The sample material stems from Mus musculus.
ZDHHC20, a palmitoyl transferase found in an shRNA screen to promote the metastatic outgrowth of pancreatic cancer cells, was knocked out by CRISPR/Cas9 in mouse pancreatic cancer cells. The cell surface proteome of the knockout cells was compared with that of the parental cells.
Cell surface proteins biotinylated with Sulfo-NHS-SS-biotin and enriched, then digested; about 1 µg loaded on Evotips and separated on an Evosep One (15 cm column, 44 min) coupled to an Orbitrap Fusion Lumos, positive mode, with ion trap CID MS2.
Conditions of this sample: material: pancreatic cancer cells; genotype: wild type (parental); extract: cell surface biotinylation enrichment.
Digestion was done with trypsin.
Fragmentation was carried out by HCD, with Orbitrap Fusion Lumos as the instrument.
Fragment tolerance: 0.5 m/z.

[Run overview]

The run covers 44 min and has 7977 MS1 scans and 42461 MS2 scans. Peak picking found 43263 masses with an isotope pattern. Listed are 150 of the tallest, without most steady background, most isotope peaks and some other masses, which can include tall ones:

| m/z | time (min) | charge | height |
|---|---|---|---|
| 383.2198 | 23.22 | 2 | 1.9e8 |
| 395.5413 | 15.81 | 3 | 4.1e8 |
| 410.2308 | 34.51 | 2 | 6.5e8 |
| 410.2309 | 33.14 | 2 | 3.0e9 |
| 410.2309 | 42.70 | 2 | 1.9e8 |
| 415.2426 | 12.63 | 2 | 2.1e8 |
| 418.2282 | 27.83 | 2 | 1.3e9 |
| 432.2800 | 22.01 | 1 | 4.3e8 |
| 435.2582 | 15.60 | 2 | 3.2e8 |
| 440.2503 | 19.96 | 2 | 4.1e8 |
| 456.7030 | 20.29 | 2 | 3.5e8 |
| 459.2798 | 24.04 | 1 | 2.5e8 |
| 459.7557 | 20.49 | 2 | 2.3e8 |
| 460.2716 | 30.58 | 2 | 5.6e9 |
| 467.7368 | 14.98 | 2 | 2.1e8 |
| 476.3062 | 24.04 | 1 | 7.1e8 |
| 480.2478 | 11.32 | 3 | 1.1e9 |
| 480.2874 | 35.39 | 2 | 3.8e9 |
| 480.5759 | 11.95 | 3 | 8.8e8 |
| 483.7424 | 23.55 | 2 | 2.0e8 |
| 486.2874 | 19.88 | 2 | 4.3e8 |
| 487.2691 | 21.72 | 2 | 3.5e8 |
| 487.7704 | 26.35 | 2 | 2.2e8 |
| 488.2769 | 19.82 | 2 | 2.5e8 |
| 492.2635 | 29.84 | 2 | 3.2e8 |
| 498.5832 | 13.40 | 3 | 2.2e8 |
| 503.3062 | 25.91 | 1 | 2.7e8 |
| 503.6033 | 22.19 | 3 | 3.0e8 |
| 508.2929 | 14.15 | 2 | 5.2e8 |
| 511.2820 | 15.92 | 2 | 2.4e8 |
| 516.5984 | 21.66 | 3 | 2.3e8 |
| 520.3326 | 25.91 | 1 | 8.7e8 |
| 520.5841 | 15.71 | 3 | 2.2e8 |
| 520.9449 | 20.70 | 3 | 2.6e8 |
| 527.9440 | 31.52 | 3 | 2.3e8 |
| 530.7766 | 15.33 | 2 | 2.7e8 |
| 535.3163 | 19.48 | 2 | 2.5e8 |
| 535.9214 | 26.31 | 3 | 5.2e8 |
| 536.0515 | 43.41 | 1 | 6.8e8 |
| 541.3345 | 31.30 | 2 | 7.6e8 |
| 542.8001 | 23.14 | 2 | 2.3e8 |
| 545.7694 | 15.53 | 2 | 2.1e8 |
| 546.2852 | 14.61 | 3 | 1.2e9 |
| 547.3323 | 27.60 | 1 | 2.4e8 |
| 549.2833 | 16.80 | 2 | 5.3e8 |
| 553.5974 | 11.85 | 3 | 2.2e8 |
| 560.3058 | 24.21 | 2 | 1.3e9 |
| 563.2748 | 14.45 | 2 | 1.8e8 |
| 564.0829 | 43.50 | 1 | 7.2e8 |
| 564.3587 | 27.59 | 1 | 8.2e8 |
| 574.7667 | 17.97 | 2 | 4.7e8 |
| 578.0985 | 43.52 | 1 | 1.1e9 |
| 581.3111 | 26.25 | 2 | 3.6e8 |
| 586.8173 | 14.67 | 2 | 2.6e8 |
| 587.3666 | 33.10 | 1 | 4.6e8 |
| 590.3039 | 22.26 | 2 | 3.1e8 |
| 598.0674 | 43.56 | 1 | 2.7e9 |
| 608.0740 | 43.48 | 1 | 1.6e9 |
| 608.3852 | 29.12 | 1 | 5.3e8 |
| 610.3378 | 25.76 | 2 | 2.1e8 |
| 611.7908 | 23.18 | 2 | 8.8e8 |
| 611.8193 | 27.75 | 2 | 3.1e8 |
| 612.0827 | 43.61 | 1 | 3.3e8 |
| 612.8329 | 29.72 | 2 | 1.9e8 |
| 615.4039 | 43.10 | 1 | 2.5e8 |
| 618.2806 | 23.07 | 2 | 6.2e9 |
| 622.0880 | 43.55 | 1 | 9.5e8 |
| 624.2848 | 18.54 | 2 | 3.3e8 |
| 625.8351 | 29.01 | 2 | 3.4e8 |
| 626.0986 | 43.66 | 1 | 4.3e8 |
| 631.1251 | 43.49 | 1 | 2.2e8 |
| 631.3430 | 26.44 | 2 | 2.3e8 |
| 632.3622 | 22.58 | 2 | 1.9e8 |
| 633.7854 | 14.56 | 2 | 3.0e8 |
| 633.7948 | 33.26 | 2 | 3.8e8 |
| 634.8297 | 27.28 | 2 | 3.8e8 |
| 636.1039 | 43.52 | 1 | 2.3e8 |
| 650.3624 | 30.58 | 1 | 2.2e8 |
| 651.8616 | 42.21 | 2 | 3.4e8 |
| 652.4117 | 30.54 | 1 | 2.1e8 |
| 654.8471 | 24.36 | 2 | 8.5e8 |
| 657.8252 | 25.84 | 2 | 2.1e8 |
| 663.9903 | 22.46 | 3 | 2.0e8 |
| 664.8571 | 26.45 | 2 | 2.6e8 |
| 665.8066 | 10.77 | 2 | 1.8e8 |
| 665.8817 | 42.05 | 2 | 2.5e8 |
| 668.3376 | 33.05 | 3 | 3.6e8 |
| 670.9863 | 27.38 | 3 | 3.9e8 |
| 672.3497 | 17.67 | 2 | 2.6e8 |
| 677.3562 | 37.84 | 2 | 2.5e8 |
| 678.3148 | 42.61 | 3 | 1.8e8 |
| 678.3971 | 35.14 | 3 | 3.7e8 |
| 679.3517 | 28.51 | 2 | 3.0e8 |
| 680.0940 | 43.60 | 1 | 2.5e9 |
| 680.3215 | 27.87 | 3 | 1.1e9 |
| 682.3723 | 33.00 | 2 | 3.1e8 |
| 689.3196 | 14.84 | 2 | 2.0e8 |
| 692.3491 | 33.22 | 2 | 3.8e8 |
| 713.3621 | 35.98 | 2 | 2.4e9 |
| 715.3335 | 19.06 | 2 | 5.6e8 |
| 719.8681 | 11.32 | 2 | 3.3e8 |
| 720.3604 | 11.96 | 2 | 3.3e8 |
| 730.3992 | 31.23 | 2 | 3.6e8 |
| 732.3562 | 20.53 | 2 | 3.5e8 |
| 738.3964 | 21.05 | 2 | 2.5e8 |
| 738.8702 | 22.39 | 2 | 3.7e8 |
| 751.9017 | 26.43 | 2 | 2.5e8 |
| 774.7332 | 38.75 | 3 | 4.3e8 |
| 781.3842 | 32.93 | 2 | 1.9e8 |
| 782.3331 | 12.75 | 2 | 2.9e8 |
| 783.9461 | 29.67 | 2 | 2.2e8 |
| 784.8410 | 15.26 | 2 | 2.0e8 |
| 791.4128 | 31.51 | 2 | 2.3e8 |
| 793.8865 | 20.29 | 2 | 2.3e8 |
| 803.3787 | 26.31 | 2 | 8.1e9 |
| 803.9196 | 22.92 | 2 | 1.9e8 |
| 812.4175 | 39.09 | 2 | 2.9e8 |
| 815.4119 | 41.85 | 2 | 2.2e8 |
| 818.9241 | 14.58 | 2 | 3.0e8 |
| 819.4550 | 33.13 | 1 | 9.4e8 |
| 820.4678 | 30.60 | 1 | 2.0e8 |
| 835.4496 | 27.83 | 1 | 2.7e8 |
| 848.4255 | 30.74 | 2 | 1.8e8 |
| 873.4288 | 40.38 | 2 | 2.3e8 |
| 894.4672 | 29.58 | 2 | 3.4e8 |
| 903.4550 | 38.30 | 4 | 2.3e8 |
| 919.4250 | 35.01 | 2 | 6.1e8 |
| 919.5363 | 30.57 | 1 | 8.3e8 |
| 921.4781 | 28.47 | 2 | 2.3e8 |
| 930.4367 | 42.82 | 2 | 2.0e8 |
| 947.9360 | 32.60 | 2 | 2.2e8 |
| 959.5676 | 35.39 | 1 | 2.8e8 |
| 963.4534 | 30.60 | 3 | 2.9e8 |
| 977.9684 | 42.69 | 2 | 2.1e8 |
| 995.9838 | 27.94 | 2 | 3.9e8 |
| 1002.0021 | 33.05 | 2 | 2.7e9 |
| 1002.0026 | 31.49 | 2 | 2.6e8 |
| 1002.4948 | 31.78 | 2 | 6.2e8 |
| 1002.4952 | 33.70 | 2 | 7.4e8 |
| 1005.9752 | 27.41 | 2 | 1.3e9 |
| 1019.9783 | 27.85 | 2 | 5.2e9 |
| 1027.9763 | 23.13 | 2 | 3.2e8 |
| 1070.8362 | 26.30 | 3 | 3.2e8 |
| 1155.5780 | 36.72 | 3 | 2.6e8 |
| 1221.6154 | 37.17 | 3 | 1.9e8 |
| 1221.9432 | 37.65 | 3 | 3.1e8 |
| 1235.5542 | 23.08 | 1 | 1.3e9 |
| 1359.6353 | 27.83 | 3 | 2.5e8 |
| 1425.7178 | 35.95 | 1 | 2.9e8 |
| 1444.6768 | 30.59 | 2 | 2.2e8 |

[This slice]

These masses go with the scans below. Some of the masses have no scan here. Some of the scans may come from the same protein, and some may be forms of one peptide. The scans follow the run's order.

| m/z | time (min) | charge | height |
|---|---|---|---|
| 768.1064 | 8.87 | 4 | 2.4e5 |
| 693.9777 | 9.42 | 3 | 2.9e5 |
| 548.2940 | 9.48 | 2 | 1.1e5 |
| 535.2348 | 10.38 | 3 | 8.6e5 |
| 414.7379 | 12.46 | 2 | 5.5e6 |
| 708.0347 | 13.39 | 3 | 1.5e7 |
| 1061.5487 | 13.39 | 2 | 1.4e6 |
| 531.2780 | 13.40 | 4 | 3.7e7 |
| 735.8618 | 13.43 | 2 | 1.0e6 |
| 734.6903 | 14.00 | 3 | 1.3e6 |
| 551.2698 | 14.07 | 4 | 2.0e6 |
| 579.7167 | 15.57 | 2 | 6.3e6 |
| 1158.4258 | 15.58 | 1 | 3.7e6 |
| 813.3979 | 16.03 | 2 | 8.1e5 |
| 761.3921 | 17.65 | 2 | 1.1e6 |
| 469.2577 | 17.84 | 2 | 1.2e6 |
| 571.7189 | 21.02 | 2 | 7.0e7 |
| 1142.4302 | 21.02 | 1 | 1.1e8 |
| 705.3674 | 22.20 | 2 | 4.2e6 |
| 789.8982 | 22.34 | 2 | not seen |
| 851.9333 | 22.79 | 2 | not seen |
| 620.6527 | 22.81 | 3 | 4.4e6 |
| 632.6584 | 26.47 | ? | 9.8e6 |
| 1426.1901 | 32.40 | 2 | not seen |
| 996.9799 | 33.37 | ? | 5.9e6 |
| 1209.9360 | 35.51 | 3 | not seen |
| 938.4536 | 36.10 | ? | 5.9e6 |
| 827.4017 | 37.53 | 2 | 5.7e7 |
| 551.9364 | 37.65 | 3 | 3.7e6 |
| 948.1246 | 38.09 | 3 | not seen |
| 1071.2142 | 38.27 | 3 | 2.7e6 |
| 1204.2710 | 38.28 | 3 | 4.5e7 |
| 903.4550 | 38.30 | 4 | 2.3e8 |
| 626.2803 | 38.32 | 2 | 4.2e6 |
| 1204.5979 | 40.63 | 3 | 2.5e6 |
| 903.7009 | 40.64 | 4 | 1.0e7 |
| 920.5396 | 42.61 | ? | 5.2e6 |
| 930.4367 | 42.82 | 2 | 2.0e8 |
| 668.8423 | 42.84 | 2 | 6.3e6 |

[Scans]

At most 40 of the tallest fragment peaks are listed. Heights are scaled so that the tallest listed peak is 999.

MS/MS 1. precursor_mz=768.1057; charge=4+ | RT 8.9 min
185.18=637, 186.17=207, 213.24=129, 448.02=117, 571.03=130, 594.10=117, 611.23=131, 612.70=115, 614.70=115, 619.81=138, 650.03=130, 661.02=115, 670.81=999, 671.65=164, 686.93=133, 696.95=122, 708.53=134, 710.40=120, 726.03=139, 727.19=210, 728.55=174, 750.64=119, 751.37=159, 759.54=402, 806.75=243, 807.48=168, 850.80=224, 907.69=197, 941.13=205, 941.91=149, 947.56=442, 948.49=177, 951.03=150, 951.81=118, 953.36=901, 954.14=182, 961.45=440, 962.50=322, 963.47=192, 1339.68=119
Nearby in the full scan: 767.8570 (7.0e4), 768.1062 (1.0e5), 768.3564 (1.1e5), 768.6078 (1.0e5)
Assigned peaks:
- 448.02: y4
- 807.48: y8
- 961.45: y10 +PG
- 1339.68: y14
- 806.75: y17++ +GSQ
- 213.24: b2 +LV
- 185.18: a2
- 962.50: y10 iso1
Likeliest peptide: LVPRPGSGSSSGSSNSGSQPGSHPGSQSGSGER as its M+1 isotope 40% / LVPRPGSGSSSGSSNSGSQPGSHPGSQ(+0.98)SGSGER 5% / LVPRPGSGSSSGSSNSGSQ(+0.98)PGSHPGSQSGSGER 5% / none of these 50%
From: Mitogen-activated protein kinase kinase kinase kinase 4 (Map4k4, P97820), if the peptide is right

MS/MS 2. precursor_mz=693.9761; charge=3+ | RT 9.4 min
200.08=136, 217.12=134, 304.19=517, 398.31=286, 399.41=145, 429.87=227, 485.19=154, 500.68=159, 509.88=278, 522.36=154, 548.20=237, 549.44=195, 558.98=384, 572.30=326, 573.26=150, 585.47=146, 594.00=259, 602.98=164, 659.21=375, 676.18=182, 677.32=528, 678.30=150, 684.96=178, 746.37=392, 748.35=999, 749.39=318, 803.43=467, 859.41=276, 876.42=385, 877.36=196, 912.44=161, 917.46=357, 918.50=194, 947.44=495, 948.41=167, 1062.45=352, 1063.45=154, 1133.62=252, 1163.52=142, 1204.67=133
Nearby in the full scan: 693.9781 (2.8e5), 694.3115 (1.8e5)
Assigned peaks:
- 304.19: y2 +ER
- 548.20: y4 +ED
- 677.32: y5 +E
- 748.35: y6 +A
- 876.42: y7 +Q
- 947.44: y8 +A
- 1062.45: y9 +D
- 1163.52: y10 +T
- 398.31: b3 +RQL
- 485.19: b4 +S
- 572.30: b5 +S
- 746.37: b7 +SS
- 803.43: b8 +G
- 917.46: b9 +N
- 509.88: b10++ +T
- 1133.62: b11 +D
- 1204.67: b12 +A
- 602.98: b12++
- 859.41: y7-NH3
- 500.68: b10-H2O++
- 594.00: b12-H2O++
- 573.26: b5 iso1
- 678.30: y5 iso1
- 749.39: y6 iso1
- 877.36: y7 iso1
- 918.50: b9 iso1
- 948.41: y8 iso1
- 1063.45: y9 iso1
Likeliest peptide: RQLSSSSGNTDAQAEEDER 99%
From: CAP-Gly domain-containing linker protein 1 (Clip1, Q922J3)

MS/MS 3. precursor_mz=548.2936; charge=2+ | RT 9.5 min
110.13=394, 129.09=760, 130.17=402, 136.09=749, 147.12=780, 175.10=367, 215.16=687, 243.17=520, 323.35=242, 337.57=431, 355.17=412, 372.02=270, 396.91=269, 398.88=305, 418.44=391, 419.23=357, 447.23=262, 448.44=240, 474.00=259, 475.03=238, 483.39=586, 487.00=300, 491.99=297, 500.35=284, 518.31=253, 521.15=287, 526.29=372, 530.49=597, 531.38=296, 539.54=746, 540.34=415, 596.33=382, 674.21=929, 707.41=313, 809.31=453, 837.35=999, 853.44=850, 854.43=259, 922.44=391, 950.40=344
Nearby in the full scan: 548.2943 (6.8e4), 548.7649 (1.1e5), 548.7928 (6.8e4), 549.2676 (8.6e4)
Assigned peaks:
- 147.12: y1 +K
- 355.17: y3 +HA
- 483.39: y4 +Q
- 596.33: y5 +L
- 853.44: y7 +EQ
- 491.99: y8++ +E
- 243.17: b2 +LE
- 372.02: b3 +E
- 500.35: b4 +Q
- 129.09: y1-H2O
- 215.16: a2
- 539.54: parent-H2O++
- 110.13: immonium H
- 854.43: y7 iso1
Likeliest peptide: LEEQLQHAK 99%
From: Cell adhesion molecule DSCAML1 (Dscaml1, Q4VA61)

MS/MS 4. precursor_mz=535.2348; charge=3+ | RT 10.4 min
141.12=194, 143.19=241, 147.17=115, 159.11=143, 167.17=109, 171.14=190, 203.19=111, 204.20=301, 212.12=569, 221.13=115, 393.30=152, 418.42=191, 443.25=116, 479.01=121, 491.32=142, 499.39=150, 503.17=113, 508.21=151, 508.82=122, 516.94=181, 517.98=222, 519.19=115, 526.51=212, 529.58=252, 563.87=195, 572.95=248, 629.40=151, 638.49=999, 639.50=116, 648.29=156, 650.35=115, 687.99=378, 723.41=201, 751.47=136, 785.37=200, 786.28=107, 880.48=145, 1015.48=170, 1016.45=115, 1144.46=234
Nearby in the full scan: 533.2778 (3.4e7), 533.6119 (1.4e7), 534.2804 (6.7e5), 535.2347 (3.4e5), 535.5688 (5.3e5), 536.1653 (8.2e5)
Assigned peaks:
- 147.17: y1 +K
- 204.20: y2 +G
- 167.17: y3++ +E
- 648.29: y6 +EEG
- 785.37: y7 +H
- 393.30: y7++
- 1015.48: y9 +TE
- 508.21: y9++
- 1144.46: y10 +E
- 572.95: y10++
- 638.49: y11++ +M
- 687.99: y12++ +V
- 723.41: y13++ +A
- 159.11: b2 +GT
- 479.01: b9++
- 499.39: y9-H2O++
- 563.87: y10-H2O++
- 629.40: y11-H2O++
- 141.12: b2-H2O
- 212.12: b3-H2O
- 529.58: parent-H2O+++
- 786.28: y7 iso1
- 1016.45: y9 iso1
Likeliest peptide: GTAVMETEHEEGEGK 99%
From: Piezo-type mechanosensitive ion channel component 1 (Piezo1, E2JF22)

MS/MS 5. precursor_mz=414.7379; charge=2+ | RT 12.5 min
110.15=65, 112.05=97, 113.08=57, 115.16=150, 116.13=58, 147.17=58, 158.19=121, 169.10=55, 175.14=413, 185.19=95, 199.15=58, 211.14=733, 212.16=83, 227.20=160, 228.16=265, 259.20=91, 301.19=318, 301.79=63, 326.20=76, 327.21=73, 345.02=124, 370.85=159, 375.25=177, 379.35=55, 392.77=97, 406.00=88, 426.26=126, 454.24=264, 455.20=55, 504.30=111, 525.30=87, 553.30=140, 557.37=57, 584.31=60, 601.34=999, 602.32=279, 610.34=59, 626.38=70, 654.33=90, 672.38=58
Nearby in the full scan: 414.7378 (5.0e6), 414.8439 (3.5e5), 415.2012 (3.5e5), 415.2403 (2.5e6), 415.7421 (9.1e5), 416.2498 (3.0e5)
Assigned peaks:
- 175.14: y1 +R
- 375.25: y3 +VT
- 504.30: y4 +E
- 601.34: y5 +P
- 301.19: y5++
- 379.35: y6++ +R
- 228.16: b2 +AR
- 454.24: b4 +PE
- 553.30: b5 +V
- 654.33: b6 +T
- 158.19: y1-NH3
- 259.20: y2-NH3
- 584.31: y5-NH3
- 211.14: b2-NH3
- 426.26: a4
- 525.30: a5
- 626.38: a6
- 406.00: parent-H2O++
- 455.20: b4 iso1
- 602.32: y5 iso1
Likeliest peptide: ARPEVTR 99%
From: Cadherin-1 (Cdh1, P09803)

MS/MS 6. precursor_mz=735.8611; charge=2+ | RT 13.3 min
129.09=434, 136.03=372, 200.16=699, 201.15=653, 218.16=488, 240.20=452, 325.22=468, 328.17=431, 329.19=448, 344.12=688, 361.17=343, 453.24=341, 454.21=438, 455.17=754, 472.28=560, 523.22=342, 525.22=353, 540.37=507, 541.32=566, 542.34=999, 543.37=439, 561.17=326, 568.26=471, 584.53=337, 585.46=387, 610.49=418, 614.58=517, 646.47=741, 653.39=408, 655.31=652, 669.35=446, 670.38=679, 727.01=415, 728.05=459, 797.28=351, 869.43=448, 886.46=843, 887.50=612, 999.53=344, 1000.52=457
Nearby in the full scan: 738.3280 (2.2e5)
Assigned peaks:
- 218.16: y2 +QA
- 542.34: y5 +PVQ
- 670.38: y6 +K
- 886.46: y8 +TD
- 999.53: y9 +I
- 344.12: b4
- 472.28: b5 +Q
- 200.16: y2-H2O
- 328.17: y3-H2O
- 454.21: b5-H2O
- 455.17: b5-NH3
- 568.26: b6-NH3
- 727.01: parent-H2O++
- 543.37: y5 iso1
- 887.50: y8 iso1
Likeliest peptide: DGNGQITDKPVQQA 90%
From: Desmoglein-2 (Dsg2, O55111)

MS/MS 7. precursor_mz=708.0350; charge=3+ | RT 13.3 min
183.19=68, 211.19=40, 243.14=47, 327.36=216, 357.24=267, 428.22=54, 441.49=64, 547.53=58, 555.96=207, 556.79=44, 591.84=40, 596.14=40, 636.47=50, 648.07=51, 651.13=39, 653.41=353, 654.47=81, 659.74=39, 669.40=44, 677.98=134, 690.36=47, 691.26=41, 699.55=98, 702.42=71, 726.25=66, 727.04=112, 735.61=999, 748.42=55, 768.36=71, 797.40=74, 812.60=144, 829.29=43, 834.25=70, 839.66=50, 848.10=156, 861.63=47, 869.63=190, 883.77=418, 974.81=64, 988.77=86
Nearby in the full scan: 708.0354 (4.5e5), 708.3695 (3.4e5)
Assigned peaks:
- 357.24: y3 +PLK
- 428.22: y4 +A
- 768.36: y8
- 441.49: b3 +RRK
- 555.96: b9++
- 677.98: b11++ +ED
- 812.60: b14++ +DPG
- 848.10: b15++ +A
- 883.77: b16++ +A
- 988.77: b18++ +PL
- 243.14: y2-NH3
- 327.36: b5++ or y7++
- 653.41: y7 or b5
- 735.61: y14++ or b12++
Likeliest peptide: RRKPDQTLDEDDPGAAPLK 99%
From: Basigin (Bsg, P18572)

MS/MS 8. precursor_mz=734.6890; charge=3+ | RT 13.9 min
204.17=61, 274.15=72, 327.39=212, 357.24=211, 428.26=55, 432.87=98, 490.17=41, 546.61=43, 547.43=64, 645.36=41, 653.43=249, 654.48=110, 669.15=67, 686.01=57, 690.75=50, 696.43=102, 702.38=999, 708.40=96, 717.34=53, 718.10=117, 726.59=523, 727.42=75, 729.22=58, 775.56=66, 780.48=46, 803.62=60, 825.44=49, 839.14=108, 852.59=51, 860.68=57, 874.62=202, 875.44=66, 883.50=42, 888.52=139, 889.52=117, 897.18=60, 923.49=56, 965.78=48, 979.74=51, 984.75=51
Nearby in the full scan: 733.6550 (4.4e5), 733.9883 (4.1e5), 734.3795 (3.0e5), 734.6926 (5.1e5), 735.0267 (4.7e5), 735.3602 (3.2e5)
Relative to scan 7, the neutral mass is about 79.96 Da heavier. Recurring here: that scan's y3 and y4. Shifted by that mass, divided by the ion's charge: scan 7's b11++ to 718.10, b14++ to 852.59.
Assigned peaks:
- 357.24: y3 +PLK
- 428.26: y4 +A
- 883.50: y9
- 718.10: b11++
- 852.59: b14++ +DPG
- 432.87: b7-H3PO4++
- 669.15: b11-H3PO4++
- 803.62: b14-H3PO4++
- 839.14: b15-H3PO4++
- 874.62: b16-H3PO4++
- 979.74: b18-H3PO4++
- 327.39: b5++ or y7++
- 653.43: y7 or b5
- 726.59: b12-H3PO4++ or y14-H3PO4++
- 702.38: parent-H3PO4+++
Likeliest peptide: RRKPDQT(+79.97)LDEDDPGAAPLK 50% / none of these 50%
From: Basigin (Bsg, P18572), if the peptide is right

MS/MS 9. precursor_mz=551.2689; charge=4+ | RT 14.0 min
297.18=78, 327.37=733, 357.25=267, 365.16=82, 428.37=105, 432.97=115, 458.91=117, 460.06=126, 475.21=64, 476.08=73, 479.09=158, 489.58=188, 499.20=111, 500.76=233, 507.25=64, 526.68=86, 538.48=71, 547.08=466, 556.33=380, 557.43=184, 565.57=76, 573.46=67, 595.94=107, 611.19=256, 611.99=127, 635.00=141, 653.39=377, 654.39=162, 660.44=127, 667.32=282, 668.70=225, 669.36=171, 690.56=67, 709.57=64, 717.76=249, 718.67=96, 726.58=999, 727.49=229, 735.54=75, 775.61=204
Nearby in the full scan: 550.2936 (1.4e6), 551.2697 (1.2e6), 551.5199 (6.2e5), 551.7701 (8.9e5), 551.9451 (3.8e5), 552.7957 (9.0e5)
Against scan 7, this peptide measures about 79.96 Da heavier. The peaks in common include scan 7's y3 and y4. Moved by the same mass, divided by the ion's charge: that scan's b9++ to 595.94, b11++ to 717.76.
Assigned peaks:
- 357.25: y3 +PLK
- 428.37: y4 +A
- 499.20: y5 +A
- 556.33: y6 +G
- 595.94: b9++
- 660.44: b10++ +E
- 717.76: b11++ +D
- 432.97: b7-H3PO4++
- 489.58: b8-H3PO4++
- 327.37: b5++ or y7++
- 653.39: y7 or b5
- 726.58: b12-H3PO4++ or y14-H3PO4++
- 775.61: y14++ or b12++
- 557.43: y6 iso1
Likeliest peptide: RRKPDQT(+79.97)LDEDDPGAAPLK 60% / none of these 40%
From: Basigin (Bsg, P18572), if the peptide is right

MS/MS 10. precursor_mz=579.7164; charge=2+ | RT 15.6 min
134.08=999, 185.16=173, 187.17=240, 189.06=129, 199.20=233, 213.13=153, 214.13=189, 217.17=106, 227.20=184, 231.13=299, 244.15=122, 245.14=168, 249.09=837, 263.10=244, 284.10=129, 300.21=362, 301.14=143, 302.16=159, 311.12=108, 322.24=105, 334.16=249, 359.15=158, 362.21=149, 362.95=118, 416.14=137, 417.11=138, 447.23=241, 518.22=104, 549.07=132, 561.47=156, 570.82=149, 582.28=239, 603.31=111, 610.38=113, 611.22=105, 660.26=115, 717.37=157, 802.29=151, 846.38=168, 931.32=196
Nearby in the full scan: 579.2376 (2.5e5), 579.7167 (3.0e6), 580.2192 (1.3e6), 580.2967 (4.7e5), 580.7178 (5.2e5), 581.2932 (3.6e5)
Assigned peaks:
- 134.08: y1 +D
- 249.09: y2 +D
- 549.07: y6
- 185.16: b2 +LA
- 300.21: b3 +D
- 447.23: b4 +M(+15.99)
- 610.38: b5 +Y
- 231.13: y2-H2O
- 417.11: y4-H2O
- 582.28: a5
- 570.82: parent-H2O++
Likeliest peptide: LADM(+15.99)YGGGEDD 99%
From: Cadherin-1 (Cdh1, P09803) (or a close relative)

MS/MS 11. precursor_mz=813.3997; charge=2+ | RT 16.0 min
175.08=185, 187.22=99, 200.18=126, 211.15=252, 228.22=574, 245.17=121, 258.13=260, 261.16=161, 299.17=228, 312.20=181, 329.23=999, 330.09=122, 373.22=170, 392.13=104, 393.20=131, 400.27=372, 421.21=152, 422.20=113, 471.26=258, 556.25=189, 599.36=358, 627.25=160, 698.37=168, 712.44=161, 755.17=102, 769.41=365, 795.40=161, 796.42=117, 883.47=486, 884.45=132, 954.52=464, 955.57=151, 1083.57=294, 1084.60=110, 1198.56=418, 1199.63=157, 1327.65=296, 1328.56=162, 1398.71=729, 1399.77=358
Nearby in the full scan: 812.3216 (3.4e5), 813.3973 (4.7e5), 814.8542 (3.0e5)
Assigned peaks:
- 175.08: y1 +R
- 329.23: y3 +PG
- 400.27: y4 +A
- 471.26: y5 +A
- 599.36: y6 +Q
- 712.44: y7 +L
- 769.41: y8 +G
- 883.47: y9 +N
- 954.52: y10 +A
- 1083.57: y11 +E
- 1198.56: y12 +D
- 1327.65: y13 +E
- 1398.71: y14 +A
- 228.22: b2 +VQ
- 299.17: b3 +A
- 312.20: y3-NH3
- 211.15: b2-NH3
- 200.18: a2
- 884.45: y9 iso1
- 955.57: y10 iso1
- 1084.60: y11 iso1
- 1199.63: y12 iso1
- 1328.56: y13 iso1
- 1399.77: y14 iso1
Likeliest peptide: VQAEDEANGLQAAPGR 99%
From: CAP-Gly domain-containing linker protein 1 (Clip1, Q922J3)

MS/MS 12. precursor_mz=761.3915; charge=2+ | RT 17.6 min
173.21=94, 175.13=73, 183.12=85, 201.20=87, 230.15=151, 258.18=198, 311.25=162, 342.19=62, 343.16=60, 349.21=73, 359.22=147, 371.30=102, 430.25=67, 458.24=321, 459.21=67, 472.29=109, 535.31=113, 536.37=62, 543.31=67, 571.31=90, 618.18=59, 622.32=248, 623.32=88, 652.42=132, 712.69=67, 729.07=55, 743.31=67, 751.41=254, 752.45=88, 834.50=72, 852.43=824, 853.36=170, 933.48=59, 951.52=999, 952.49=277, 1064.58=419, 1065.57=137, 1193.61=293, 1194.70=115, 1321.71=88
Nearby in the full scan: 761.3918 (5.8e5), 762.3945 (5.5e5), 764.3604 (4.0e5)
Assigned peaks:
- 175.13: y1 +R
- 349.21: y3 +SS
- 535.31: y5 +SV
- 622.32: y6 +S
- 751.41: y7 +E
- 852.43: y8 +T
- 951.52: y9 +V
- 1064.58: y10 +I
- 1193.61: y11 +E
- 1321.71: y12 +Q
- 201.20: b2 +VT
- 458.24: b4 +QE
- 571.31: b5 +I
- 834.50: y8-H2O
- 933.48: y9-H2O
- 183.12: b2-H2O
- 311.25: b3-H2O
- 652.42: b6-H2O
- 173.21: a2
- 543.31: a5
- 459.21: b4 iso1
- 623.32: y6 iso1
- 853.36: y8 iso1
- 952.49: y9 iso1
- 1065.57: y10 iso1
- 1194.70: y11 iso1
Likeliest peptide: VTQEIVTESSVSSR 99%
From: Desmoglein-2 (Dsg2, O55111)

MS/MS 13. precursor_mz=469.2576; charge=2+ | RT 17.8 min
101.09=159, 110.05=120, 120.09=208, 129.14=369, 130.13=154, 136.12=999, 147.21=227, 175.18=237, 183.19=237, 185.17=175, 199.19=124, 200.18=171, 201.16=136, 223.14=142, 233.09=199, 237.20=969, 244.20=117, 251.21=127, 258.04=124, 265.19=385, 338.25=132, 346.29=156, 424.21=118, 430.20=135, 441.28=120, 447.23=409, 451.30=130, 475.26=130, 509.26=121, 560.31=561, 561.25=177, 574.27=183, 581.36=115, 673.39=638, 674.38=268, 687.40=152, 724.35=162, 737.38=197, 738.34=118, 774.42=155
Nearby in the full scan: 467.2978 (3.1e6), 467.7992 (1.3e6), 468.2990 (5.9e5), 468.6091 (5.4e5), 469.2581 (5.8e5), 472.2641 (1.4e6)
Assigned peaks:
- 175.18: y1 +R
- 447.23: y4 +SGQ
- 560.31: y5 +I
- 673.39: y6 +L
- 265.19: b2 +TY
- 430.20: y4-NH3
- 237.20: a2
- 136.12: immonium Y
- 561.25: y5 iso1
- 674.38: y6 iso1
Likeliest peptide: TYLISGQR 75% / none of these 25%
From: Adenylate cyclase type 9 (Adcy9, P51830), if the peptide is right

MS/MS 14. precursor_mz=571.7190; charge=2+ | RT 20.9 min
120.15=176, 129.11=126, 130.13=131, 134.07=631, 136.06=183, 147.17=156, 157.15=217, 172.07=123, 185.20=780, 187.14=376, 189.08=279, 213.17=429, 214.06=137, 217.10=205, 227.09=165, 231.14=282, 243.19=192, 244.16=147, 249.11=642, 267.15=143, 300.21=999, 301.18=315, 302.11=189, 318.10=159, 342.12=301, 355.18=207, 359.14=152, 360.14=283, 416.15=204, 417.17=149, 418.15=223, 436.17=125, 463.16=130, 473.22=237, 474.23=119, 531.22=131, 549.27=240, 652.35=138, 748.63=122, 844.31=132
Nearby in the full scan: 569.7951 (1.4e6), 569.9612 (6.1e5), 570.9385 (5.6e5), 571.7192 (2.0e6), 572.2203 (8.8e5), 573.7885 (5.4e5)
Relative to scan 10, the neutral mass is about 15.99 Da lighter. The peaks in common include scan 10's b2, b3, y1, y2 and y6.
Assigned peaks:
- 134.07: y1 +D
- 249.11: y2 +D
- 549.27: y6
- 185.20: b2 +LA
- 300.21: b3 +D
- 231.14: y2-H2O
- 360.14: y3-H2O
- 531.22: y6-H2O
- 157.15: a2
- 136.06: immonium Y
Likeliest peptide: LADMYGGGEDD 99%
From: Cadherin-1 (Cdh1, P09803) (or a close relative)

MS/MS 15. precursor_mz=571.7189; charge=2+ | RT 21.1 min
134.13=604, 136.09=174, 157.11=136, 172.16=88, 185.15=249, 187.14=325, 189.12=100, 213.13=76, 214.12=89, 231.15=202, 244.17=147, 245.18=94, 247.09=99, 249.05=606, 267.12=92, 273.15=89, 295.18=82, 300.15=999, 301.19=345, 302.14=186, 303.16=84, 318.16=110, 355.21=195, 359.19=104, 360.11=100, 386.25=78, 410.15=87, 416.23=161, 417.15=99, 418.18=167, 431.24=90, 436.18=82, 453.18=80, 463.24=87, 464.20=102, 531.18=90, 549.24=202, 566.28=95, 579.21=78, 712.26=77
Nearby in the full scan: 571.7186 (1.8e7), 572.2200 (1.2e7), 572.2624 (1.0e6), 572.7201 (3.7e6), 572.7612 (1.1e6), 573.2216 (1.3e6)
Same precursor as scan 14 and at about the same time. Shared peaks include scan 14's b2, b3, y1, y2 and y6.
Assigned peaks:
- 134.13: y1 +D
- 249.05: y2 +D
- 549.24: y6
- 712.26: y7 +Y
- 185.15: b2 +LA
- 300.15: b3 +D
- 431.24: b4 +M
- 531.18: y6-H2O
- 157.11: a2
- 566.28: a5
- 136.09: immonium Y
Likeliest peptide: LADMYGGGEDD 99%
From: Cadherin-1 (Cdh1, P09803) (or a close relative)

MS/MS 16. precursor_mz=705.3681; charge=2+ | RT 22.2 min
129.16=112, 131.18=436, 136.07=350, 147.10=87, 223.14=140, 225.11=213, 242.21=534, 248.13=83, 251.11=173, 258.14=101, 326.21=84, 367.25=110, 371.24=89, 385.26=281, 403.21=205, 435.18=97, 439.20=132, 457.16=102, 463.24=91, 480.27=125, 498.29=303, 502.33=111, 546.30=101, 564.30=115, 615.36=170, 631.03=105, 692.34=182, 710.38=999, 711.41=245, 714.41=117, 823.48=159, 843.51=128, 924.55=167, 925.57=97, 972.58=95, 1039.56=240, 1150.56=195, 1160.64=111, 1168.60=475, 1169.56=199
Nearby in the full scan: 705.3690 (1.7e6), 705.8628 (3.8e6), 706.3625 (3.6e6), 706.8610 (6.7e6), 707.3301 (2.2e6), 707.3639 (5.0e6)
Assigned peaks:
- 147.10: y1 +K
- 248.13: y2 +T
- 385.26: y3 +H
- 498.29: y4 +L
- 710.38: y6 +PD
- 823.48: y7 +L
- 924.55: y8 +T
- 463.24: y8++
- 1039.56: y9 +D
- 1168.60: y10 +E
- 242.21: b2 +LQ
- 371.24: b3 +E
- 129.16: y1-H2O
- 367.25: y3-H2O
- 480.27: y4-H2O
- 692.34: y6-H2O
- 403.21: y7-H2O++
- 1150.56: y10-H2O
- 225.11: b2-NH3
- 711.41: y6 iso1
- 925.57: y8 iso1
- 1169.56: y10 iso1
Likeliest peptide: LQEDTLPDLHTK 99%
From: Basigin (Bsg, P18572)

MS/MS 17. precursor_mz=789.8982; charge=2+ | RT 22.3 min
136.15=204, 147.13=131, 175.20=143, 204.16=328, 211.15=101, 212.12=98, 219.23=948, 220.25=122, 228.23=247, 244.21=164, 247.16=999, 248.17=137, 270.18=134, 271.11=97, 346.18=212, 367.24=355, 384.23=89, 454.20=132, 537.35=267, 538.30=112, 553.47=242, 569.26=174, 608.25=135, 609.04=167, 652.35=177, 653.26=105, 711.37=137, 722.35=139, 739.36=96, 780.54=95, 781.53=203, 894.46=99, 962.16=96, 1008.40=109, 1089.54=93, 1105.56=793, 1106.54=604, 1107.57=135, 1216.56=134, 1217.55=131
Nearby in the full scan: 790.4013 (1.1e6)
Assigned peaks:
- 147.13: y1 +K
- 204.16: y2 +G
- 367.24: y3 +Y
- 537.35: y5 +GI
- 652.35: y6 +D
- 780.54: y7 +Q
- 894.46: y8 +N
- 1008.40: y9 +N
- 1105.56: y10 +P
- 247.16: b2 +FV
- 346.18: b3 +V
- 1216.56: y11-NH3
- 219.23: a2
- 553.47: y10++ or b5-H2O
- 136.15: immonium Y
- 538.30: y5 iso1
- 1106.54: y10 iso1
Likeliest peptide: FVVQPNNQDGIYGK 99%
From: Cell adhesion molecule DSCAML1 (Dscaml1, Q4VA61)

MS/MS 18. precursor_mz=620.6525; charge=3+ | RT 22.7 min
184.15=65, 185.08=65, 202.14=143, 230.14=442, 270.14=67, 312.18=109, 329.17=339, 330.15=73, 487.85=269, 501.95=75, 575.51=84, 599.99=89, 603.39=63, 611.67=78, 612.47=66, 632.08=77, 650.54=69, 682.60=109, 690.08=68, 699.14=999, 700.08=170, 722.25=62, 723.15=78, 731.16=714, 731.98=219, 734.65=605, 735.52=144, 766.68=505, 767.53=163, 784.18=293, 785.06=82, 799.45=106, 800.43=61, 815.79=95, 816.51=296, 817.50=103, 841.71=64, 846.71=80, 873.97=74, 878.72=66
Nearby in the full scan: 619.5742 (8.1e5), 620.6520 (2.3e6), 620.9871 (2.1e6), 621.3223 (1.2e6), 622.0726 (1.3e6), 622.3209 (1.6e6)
Assigned peaks:
- 816.51: y6
- 501.95: y8++ +SV
- 575.51: y9++ +M(+15.99)
- 632.08: y10++ +L
- 682.60: y11++ +T
- 731.16: y12++ +P
- 487.85: y12+++
- 766.68: y13++ +A
- 815.79: y14++ +V
- 230.14: b2 +ND
- 329.17: b3 +V
- 799.45: y6-NH3
- 312.18: b3-NH3
- 202.14: a2
- 800.43: y6-NH3 iso1
- 817.50: y6 iso1
Likeliest peptide: NDVAPTLM(+15.99)SVPQYRPR 99%
From: Cadherin-1 (Cdh1, P09803)

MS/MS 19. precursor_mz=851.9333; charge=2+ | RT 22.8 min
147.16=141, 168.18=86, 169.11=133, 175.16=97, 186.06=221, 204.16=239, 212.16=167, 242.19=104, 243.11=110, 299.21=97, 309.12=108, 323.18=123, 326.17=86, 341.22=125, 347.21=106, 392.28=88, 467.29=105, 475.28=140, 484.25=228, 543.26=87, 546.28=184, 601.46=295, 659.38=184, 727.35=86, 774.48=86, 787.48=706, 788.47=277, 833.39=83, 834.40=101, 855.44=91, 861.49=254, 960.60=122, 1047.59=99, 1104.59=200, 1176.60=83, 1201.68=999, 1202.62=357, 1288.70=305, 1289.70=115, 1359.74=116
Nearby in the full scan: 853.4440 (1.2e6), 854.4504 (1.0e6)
Assigned peaks:
- 147.16: y1 +K
- 347.21: y3 +TV
- 475.28: y4 +Q
- 546.28: y5 +A
- 659.38: y6 +L
- 774.48: y7 +D
- 861.49: y8 +S
- 960.60: y9 +V
- 1047.59: y10 +S
- 1104.59: y11 +G
- 1201.68: y12 +P
- 601.46: y12++
- 1288.70: y13 +S
- 1359.74: y14 +A
- 186.06: b2 +GQ
- 243.11: b3 +G
- 168.18: b2-H2O
- 169.11: b2-NH3
- 326.17: b4-H2O
- 484.25: b6-H2O
- 1202.62: y12 iso1
- 1289.70: y13 iso1
Likeliest peptide: GQGTASPGSVSDLAQTVK 99%
From: Adenylate cyclase type 9 (Adcy9, P51830)

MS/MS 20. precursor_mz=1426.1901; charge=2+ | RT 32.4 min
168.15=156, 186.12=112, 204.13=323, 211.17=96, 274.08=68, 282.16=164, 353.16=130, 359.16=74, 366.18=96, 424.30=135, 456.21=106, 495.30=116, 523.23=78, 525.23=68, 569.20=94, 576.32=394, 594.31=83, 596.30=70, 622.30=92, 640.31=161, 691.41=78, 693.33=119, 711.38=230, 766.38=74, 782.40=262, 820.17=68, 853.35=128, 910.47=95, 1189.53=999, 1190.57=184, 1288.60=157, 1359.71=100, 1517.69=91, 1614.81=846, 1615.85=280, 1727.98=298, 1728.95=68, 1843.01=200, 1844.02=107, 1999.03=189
Assigned peaks:
- 576.32: y6
- 691.41: y7 +D
- 1189.53: y12
- 1288.60: y13 +V
- 1359.71: y14 +A
- 1517.69: y16 +GT
- 1614.81: y17 +P
- 1727.98: y18 +L
- 1843.01: y19 +D
- 1999.03: y21 +GV
- 359.16: b4
- 456.21: b5 +P
- 569.20: b6 +L
- 640.31: b7 +A
- 711.38: b8 +A
- 782.40: b9 +A
- 853.35: b10 +A
- 910.47: b11 +G
- 622.30: b7-H2O
- 693.33: b8-H2O
- 1190.57: y12 iso1
- 1615.85: y17 iso1
- 1728.95: y18 iso1
- 1844.02: y19 iso1
Likeliest peptide: DGDAPLAAAAGVDLPGTAVPSGQEDATTAGR 99%
From: Solute carrier family 12, member 2 (Slc12a2, E9QM38)

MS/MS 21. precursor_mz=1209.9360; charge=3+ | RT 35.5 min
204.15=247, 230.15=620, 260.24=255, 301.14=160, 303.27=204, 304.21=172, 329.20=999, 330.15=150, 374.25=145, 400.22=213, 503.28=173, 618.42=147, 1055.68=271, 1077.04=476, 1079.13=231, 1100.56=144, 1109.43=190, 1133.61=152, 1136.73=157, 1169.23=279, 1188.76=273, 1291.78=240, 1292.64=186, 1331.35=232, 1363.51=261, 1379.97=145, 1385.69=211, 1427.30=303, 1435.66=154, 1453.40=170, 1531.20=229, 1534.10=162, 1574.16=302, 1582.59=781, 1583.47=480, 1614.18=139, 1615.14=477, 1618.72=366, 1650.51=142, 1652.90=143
Against scan 18, the neutral mass is about 1767.85 Da heavier. Shared peaks include scan 18's b2 and b3. Shifted by that mass, divided by the ion's charge: that scan's y8++ to 1385.69 (y24++ here), y12++ to 1615.14 (y28++ here), y12+++ to 1077.04 (y28+++ here), y13++ to 1650.51 (y29++ here).
Assigned peaks:
- 260.24: y2 +LK
- 374.25: y3 +N
- 503.28: y4 +E
- 618.42: y5 +D
- 1291.78: y11
- 1618.72: y14 +N(+0.98)PD
- 1385.69: y24++
- 1615.14: y28++
- 1077.04: y28+++
- 1650.51: y29++ +A
- 1100.56: y29+++
- 1133.61: y30+++ +V
- 230.15: b2 +ND
- 329.20: b3 +V
- 400.22: b4 +A
- 1169.23: b21++
- 301.14: a3
Likeliest peptide: NDVAPTLM(+15.99)SVPQYRPRPAN(+0.98)PDEIGNFIDENLK 55% / NDVAPTLM(+15.99)SVPQ(+0.98)YRPRPANPDEIGNFIDENLK 25% / none of these 20%
From: Cadherin-1 (Cdh1, P09803), if the peptide is right

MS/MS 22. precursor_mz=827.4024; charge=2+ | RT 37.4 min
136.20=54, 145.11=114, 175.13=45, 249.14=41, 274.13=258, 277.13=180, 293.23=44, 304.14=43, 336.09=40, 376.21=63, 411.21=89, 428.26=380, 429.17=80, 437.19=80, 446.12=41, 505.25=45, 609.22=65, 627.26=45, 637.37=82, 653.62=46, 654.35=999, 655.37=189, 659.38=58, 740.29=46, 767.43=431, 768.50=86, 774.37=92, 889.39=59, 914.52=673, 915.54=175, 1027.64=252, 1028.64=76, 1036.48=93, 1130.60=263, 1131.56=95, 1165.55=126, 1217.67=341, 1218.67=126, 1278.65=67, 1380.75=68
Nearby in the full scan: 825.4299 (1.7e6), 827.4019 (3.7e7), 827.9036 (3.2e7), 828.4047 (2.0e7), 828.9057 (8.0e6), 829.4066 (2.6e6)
Assigned peaks:
- 175.13: y1 +R
- 428.26: y4 +PVG
- 654.35: y6 +PE
- 767.43: y7 +L
- 914.52: y8 +F
- 1027.64: y9 +I
- 1130.60: y10 +C
- 1217.67: y11 +S
- 1380.75: y12 +Y
- 145.11: b2 +SG
- 274.13: b3 +E
- 437.19: b4 +Y
- 627.26: b6 +SC
- 740.29: b7 +I
- 411.21: y4-NH3
- 637.37: y6-NH3
- 505.25: y9-H2O++
- 609.22: b6-H2O
- 136.20: immonium Y
- 429.17: y4 iso1
- 655.37: y6 iso1
- 768.50: y7 iso1
- 915.54: y8 iso1
- 1028.64: y9 iso1
- 1131.56: y10 iso1
- 1218.67: y11 iso1
Likeliest peptide: SGEYSCIFLPEPVGR 99%
From: Basigin (Bsg, P18572)

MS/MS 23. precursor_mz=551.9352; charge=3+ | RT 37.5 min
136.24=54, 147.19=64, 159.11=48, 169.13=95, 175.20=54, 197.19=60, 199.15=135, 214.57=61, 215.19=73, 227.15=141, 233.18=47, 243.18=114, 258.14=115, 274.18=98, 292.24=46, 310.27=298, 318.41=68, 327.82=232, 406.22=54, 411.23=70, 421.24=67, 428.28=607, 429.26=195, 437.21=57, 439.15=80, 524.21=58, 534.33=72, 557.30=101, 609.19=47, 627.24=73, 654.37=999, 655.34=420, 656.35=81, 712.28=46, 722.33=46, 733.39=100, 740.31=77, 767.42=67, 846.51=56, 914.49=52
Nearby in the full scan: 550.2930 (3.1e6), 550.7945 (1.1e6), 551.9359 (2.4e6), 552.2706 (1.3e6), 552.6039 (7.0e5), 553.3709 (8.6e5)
Same neutral mass as scan 22, in a different charge state and at about the same time. Shared peaks include scan 22's b4, b6, b7, y1, y4, y6, y7 and y8.
Assigned peaks:
- 175.20: y1 +R
- 428.28: y4 +PVG
- 214.57: y4++
- 557.30: y5 +E
- 654.37: y6 +P
- 327.82: y6++
- 767.42: y7 +L
- 914.49: y8 +F
- 274.18: b3 +SGE
- 437.21: b4 +Y
- 524.21: b5 +S
- 627.24: b6 +C
- 740.31: b7 +I
- 411.23: y4-NH3
- 722.33: b7-H2O
- 136.24: immonium Y
- 429.26: y4 iso1
- 655.34: y6 iso1
Likeliest peptide: SGEYSCIFLPEPVGR 99%
From: Basigin (Bsg, P18572)

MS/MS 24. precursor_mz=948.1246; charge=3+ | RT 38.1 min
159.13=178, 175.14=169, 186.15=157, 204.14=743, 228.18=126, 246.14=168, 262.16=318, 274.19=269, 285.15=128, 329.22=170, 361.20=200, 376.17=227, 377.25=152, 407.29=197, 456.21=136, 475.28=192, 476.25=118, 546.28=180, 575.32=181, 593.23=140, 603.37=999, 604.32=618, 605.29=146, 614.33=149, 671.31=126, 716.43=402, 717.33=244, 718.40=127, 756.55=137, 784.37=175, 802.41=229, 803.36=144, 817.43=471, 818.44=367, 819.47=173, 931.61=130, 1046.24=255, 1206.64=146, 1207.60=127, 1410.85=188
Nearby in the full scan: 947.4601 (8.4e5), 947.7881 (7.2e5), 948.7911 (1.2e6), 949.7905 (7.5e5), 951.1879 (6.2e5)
Assigned peaks: no ion series assigned
Likeliest peptide: unidentified

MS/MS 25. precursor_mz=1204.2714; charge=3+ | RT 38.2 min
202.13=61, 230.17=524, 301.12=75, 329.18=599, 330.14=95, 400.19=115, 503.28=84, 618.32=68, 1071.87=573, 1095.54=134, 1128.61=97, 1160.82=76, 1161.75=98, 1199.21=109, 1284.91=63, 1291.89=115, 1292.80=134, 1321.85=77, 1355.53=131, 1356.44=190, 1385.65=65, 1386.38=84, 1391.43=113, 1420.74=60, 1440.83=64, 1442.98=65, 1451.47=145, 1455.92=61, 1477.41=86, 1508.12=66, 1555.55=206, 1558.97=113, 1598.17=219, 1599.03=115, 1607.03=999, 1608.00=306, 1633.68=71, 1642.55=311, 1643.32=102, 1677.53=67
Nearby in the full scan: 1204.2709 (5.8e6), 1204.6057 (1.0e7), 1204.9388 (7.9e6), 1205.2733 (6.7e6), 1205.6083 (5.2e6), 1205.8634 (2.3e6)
Assigned peaks:
- 503.28: y4
- 618.32: y5 +D
- 1385.65: y24++
- 230.17: b2 +ND
- 329.18: b3 +V
- 400.19: b4 +A
- 1160.82: b21++
- 1440.83: b26++
- 202.13: a2
- 301.12: a3
- 1291.89: y22++ or y11
Likeliest peptide: NDVAPTLMSVPQYRPRPANPDEIGNFIDENLK 90%
From: Cadherin-1 (Cdh1, P09803)

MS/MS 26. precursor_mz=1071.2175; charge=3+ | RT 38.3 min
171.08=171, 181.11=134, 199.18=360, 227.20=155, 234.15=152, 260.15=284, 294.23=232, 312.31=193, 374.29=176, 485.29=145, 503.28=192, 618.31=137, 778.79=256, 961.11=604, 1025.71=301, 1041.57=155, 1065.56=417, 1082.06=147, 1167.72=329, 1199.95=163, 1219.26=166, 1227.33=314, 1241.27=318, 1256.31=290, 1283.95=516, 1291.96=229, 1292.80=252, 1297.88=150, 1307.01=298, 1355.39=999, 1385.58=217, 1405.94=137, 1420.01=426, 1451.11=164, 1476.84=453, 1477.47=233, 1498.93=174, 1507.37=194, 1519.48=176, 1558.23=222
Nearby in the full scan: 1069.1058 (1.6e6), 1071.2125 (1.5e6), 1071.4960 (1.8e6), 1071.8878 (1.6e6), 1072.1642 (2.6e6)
Relative to scan 25, this peptide measures about 399.16 Da lighter. The two peak together, so the shorter may have broken off the longer in the ion source. The peaks in common include that scan's y4, y5 and y24++. Shifted by that mass, divided by the ion's charge: scan 25's b21++ to 961.11 (b17++ here), b26++ to 1241.27 (b22++ here).
Assigned peaks:
- 260.15: y2 +LK
- 374.29: y3 +N
- 503.28: y4 +E
- 618.31: y5 +D
- 1385.58: y24++
- 1451.11: y25++ +M
- 1507.37: y26++ +L
- 1558.23: y27++ +T
- 199.18: b2 +PT
- 312.31: b3 +L
- 961.11: b17++
- 1025.71: b18++ +E
- 1082.06: b19++ +I
- 1167.72: b21++ +GN
- 778.79: b21+++
- 1241.27: b22++ +F
- 1297.88: b23++ +I
- 1355.39: b24++ +D
- 1420.01: b25++ +E
- 1476.84: b26++ +N
- 485.29: y4-H2O
- 181.11: b2-H2O
- 294.23: b3-H2O
- 171.08: a2
- 1291.96: y11 or y22++
- 1065.56: parent-H2O+++
Likeliest peptide: PTLMSVPQYRPRPANPDEIGNFIDENLK 90%
From: Cadherin-1 (Cdh1, P09803)

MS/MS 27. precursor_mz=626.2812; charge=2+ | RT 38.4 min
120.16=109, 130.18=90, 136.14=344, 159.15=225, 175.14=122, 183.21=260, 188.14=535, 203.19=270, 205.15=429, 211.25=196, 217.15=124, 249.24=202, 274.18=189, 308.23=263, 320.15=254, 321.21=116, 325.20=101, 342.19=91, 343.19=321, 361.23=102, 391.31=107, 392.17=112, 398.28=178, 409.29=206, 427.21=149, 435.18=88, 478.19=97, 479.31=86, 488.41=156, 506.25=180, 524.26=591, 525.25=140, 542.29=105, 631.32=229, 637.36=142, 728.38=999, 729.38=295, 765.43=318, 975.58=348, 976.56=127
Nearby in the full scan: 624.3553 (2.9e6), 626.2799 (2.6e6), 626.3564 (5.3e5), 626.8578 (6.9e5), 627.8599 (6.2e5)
Assigned peaks:
- 205.15: y1 +W
- 320.15: y2 +D
- 631.32: y5 +PIT
- 728.38: y6 +P
- 203.19: b2 +SD
- 274.18: b3 +A
- 361.23: b4 +S
- 524.26: b5 +Y
- 188.14: y1-NH3
- 343.19: b4-H2O
- 506.25: b5-H2O
- 175.14: a2
- 136.14: immonium Y
- 159.15: immonium W
- 525.25: b5 iso1
- 729.38: y6 iso1
Likeliest peptide: SDASYPPITDW 99%
From: Basigin (Bsg, P18572)

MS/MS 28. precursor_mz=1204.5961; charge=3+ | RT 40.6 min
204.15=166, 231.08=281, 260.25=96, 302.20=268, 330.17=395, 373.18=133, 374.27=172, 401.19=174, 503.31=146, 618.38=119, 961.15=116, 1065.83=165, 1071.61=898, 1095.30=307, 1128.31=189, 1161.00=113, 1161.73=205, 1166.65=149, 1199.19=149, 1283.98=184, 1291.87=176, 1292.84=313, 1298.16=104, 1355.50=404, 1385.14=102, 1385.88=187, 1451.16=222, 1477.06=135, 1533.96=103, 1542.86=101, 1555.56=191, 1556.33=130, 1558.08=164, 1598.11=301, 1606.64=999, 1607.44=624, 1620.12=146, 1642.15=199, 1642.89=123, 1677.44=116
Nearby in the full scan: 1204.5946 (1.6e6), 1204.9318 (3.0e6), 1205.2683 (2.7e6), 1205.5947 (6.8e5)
Compared with scan 26, this peptide measures about 400.14 Da heavier. The peaks in common include that scan's y2, y3, y4, y5, y24++, y25++ and y27++. Shifted by that mass, divided by the ion's charge: scan 26's b24++ to 1555.56 (b28++ here), b25++ to 1620.12 (b29++ here).
Assigned peaks:
- 260.25: y2 +LK
- 374.27: y3 +N
- 503.31: y4 +E
- 618.38: y5 +D
- 1385.14: y24++
- 1451.16: y25++ +M
- 1558.08: y27++ +TL
- 1606.64: y28++ +P
- 1071.61: y28+++
- 1642.15: y29++ +A
- 1128.31: y30+++ +V
- 1166.65: y31+++ +D
- 231.08: b2 +N(+0.98)D
- 330.17: b3 +V
- 401.19: b4 +A
- 1555.56: b28++
- 1620.12: b29++ +E
- 302.20: a3
- 373.18: a4
- 1642.89: a15
- 1095.30: y29+++ or b20-NH3++
- 1291.87: y11 or y22++
Likeliest peptide: N(+0.98)DVAPTLMSVPQYRPRPANPDEIGNFIDENLK 85% / none of these 15%
From: Cadherin-1 (Cdh1, P09803)

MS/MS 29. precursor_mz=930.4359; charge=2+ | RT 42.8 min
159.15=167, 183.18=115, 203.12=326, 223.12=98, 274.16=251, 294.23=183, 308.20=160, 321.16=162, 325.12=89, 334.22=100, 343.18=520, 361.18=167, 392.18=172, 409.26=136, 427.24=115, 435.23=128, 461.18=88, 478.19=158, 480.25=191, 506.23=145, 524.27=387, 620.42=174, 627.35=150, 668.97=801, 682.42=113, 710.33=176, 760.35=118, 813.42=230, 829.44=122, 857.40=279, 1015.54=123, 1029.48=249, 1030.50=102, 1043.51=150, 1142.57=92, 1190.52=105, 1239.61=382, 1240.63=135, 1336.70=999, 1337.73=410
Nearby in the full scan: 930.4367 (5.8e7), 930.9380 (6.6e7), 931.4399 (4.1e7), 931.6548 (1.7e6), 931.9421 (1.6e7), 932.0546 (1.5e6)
Relative to scan 27, the neutral mass is about 608.31 Da heavier. Shared peaks include scan 27's b2, b3, b4 and b5. Moved by the same mass: that scan's y1 to 813.42 (y5 here), y5 to 1239.61 (y9 here), y6 to 1336.70 (y10 here).
Assigned peaks:
- 294.23: y2 +FK
- 480.25: y3 +W
- 627.35: y4 +F
- 813.42: y5 +W
- 1142.57: y8 +ITD
- 1239.61: y9 +P
- 620.42: y9++
- 1336.70: y10 +P
- 668.97: y10++
- 829.44: y13++ +ASY
- 203.12: b2 +SD
- 274.16: b3 +A
- 361.18: b4 +S
- 524.27: b5 +Y
- 343.18: b4-H2O
- 506.23: b5-H2O
- 1029.48: y7 or b10-H2O
- 159.15: immonium W
- 1240.63: y9 iso1
- 1337.73: y10 iso1
Likeliest peptide: SDASYPPITDWFWFK 99%
From: Basigin (Bsg, P18572)

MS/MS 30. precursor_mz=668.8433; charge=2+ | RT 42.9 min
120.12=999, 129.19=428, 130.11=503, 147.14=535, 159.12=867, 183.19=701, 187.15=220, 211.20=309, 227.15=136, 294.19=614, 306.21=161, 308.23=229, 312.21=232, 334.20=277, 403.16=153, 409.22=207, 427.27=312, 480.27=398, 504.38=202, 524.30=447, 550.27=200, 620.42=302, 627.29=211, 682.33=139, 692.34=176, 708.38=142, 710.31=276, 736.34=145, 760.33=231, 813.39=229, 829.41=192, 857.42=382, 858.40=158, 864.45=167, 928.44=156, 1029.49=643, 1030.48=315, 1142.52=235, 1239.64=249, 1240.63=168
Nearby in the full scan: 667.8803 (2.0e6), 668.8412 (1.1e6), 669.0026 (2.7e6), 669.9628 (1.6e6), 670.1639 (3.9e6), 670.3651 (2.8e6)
Relative to scan 29, the neutral mass is about 523.19 Da lighter. The two peak together, so the shorter may have broken off the longer in the ion source. The peaks in common include that scan's y2, y3, y4, y5, y8, y9 and y9++.
Assigned peaks:
- 147.14: y1 +K
- 294.19: y2 +F
- 480.27: y3 +W
- 627.29: y4 +F
- 813.39: y5 +W
- 928.44: y6 +D
- 1029.49: y7 +T
- 1142.52: y8 +I
- 1239.64: y9 +P
- 620.42: y9++
- 308.23: b3 +PPI
- 409.22: b4 +T
- 524.30: b5 +D
- 710.31: b6 +W
- 857.42: b7 +F
- 129.19: y1-H2O
- 130.11: y1-NH3
- 692.34: b6-H2O
- 682.33: a6
- 829.41: a7
- 120.12: immonium F
- 159.12: immonium W
- 858.40: b7 iso1
- 1030.48: y7 iso1
- 1240.63: y9 iso1
Likeliest peptide: PPITDWFWFK 99%
From: Basigin (Bsg, P18572)

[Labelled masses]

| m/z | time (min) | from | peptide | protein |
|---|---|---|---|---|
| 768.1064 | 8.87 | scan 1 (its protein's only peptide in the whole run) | LVPRPGSGSSSGSSNSGSQPGSHPGSQSGSGER as its M+1 isotope (only a guess) | Map4k4, if the peptide is right (rests on one peptide) |
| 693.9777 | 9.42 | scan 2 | RQLSSSSGNTDAQAEEDER | Clip1 |
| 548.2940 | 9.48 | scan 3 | LEEQLQHAK | Dscaml1 |
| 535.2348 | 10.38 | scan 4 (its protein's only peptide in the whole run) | GTAVMETEHEEGEGK | Piezo1 (rests on one peptide) |
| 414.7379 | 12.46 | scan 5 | ARPEVTR | Cdh1 |
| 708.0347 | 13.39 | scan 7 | RRKPDQTLDEDDPGAAPLK | Bsg |
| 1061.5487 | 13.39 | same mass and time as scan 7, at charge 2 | RRKPDQTLDEDDPGAAPLK | Bsg |
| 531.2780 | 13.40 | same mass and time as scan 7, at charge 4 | RRKPDQTLDEDDPGAAPLK | Bsg |
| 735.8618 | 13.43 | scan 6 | DGNGQITDKPVQQA | Dsg2 |
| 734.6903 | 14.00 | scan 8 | RRKPDQT(+79.97)LDEDDPGAAPLK (uncertain) | Bsg, if the peptide is right |
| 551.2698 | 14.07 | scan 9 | RRKPDQT(+79.97)LDEDDPGAAPLK (uncertain) | Bsg, if the peptide is right |
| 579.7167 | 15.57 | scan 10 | LADM(+15.99)YGGGEDD | Cdh1 (or a close relative) |
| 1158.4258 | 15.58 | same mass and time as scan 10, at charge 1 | LADM(+15.99)YGGGEDD | Cdh1 (or a close relative) |
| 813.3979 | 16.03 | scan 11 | VQAEDEANGLQAAPGR | Clip1 |
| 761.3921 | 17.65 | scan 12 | VTQEIVTESSVSSR | Dsg2 |
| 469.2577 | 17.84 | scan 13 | TYLISGQR (uncertain) | Adcy9, if the peptide is right |
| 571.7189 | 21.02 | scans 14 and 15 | LADMYGGGEDD | Cdh1 (or a close relative) |
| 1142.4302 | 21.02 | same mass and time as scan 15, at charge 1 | LADMYGGGEDD | Cdh1 (or a close relative) |
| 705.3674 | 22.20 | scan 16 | LQEDTLPDLHTK | Bsg |
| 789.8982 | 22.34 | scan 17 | FVVQPNNQDGIYGK | Dscaml1 |
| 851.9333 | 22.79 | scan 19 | GQGTASPGSVSDLAQTVK | Adcy9 |
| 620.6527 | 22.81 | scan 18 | NDVAPTLM(+15.99)SVPQYRPR | Cdh1 |
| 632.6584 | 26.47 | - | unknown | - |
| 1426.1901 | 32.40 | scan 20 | DGDAPLAAAAGVDLPGTAVPSGQEDATTAGR | Slc12a2 |
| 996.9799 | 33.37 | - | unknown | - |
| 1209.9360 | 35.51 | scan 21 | NDVAPTLM(+15.99)SVPQYRPRPAN(+0.98)PDEIGNFIDENLK (uncertain) | Cdh1, if the peptide is right |
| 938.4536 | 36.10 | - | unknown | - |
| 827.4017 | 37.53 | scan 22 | SGEYSCIFLPEPVGR | Bsg |
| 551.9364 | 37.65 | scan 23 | SGEYSCIFLPEPVGR | Bsg |
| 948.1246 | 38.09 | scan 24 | unknown | - |
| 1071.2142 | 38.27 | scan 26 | PTLMSVPQYRPRPANPDEIGNFIDENLK | Cdh1 |
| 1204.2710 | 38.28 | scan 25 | NDVAPTLMSVPQYRPRPANPDEIGNFIDENLK | Cdh1 |
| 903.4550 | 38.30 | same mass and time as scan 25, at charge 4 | NDVAPTLMSVPQYRPRPANPDEIGNFIDENLK | Cdh1 |
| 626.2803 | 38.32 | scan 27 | SDASYPPITDW | Bsg |
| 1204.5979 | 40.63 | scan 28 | N(+0.98)DVAPTLMSVPQYRPRPANPDEIGNFIDENLK | Cdh1 |
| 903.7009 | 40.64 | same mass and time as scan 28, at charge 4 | N(+0.98)DVAPTLMSVPQYRPRPANPDEIGNFIDENLK | Cdh1 |
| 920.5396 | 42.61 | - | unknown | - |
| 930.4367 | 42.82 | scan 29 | SDASYPPITDWFWFK | Bsg |
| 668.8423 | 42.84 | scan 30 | PPITDWFWFK | Bsg |

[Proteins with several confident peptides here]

- Scans 2 and 11: 2 peptides of CAP-Gly domain-containing linker protein 1 (Clip1, Q922J3). These scans cover residues 128-143 and 1252-1270 of its 1391 residues.
- Scans 3 and 17: 2 peptides of Cell adhesion molecule DSCAML1 (Dscaml1, Q4VA61). These scans cover residues 692-705 and 1820-1828 of its 2053 residues.
- Scans 5, 10, 14, 15, 18, 25, 26 and 28: 5 peptides of Cadherin-1 (Cdh1, P09803). These scans cover residues 780-818 and 874-884 of its 884 residues. 1 of the peptides could also come from a close relative. Scan 21 may belong here too.
- Scans 6 and 12: 2 peptides of Desmoglein-2 (Dsg2, O55111). These scans cover residues 248-261 and 906-919 of its 1122 residues.
- Scans 7, 16, 22, 23, 27, 29 and 30: 6 peptides of Basigin (Bsg, P18572). These scans cover residues 178-189, 198-212, 244-258 and 352-370 of its 389 residues. Scans 8 and 9 may belong here too.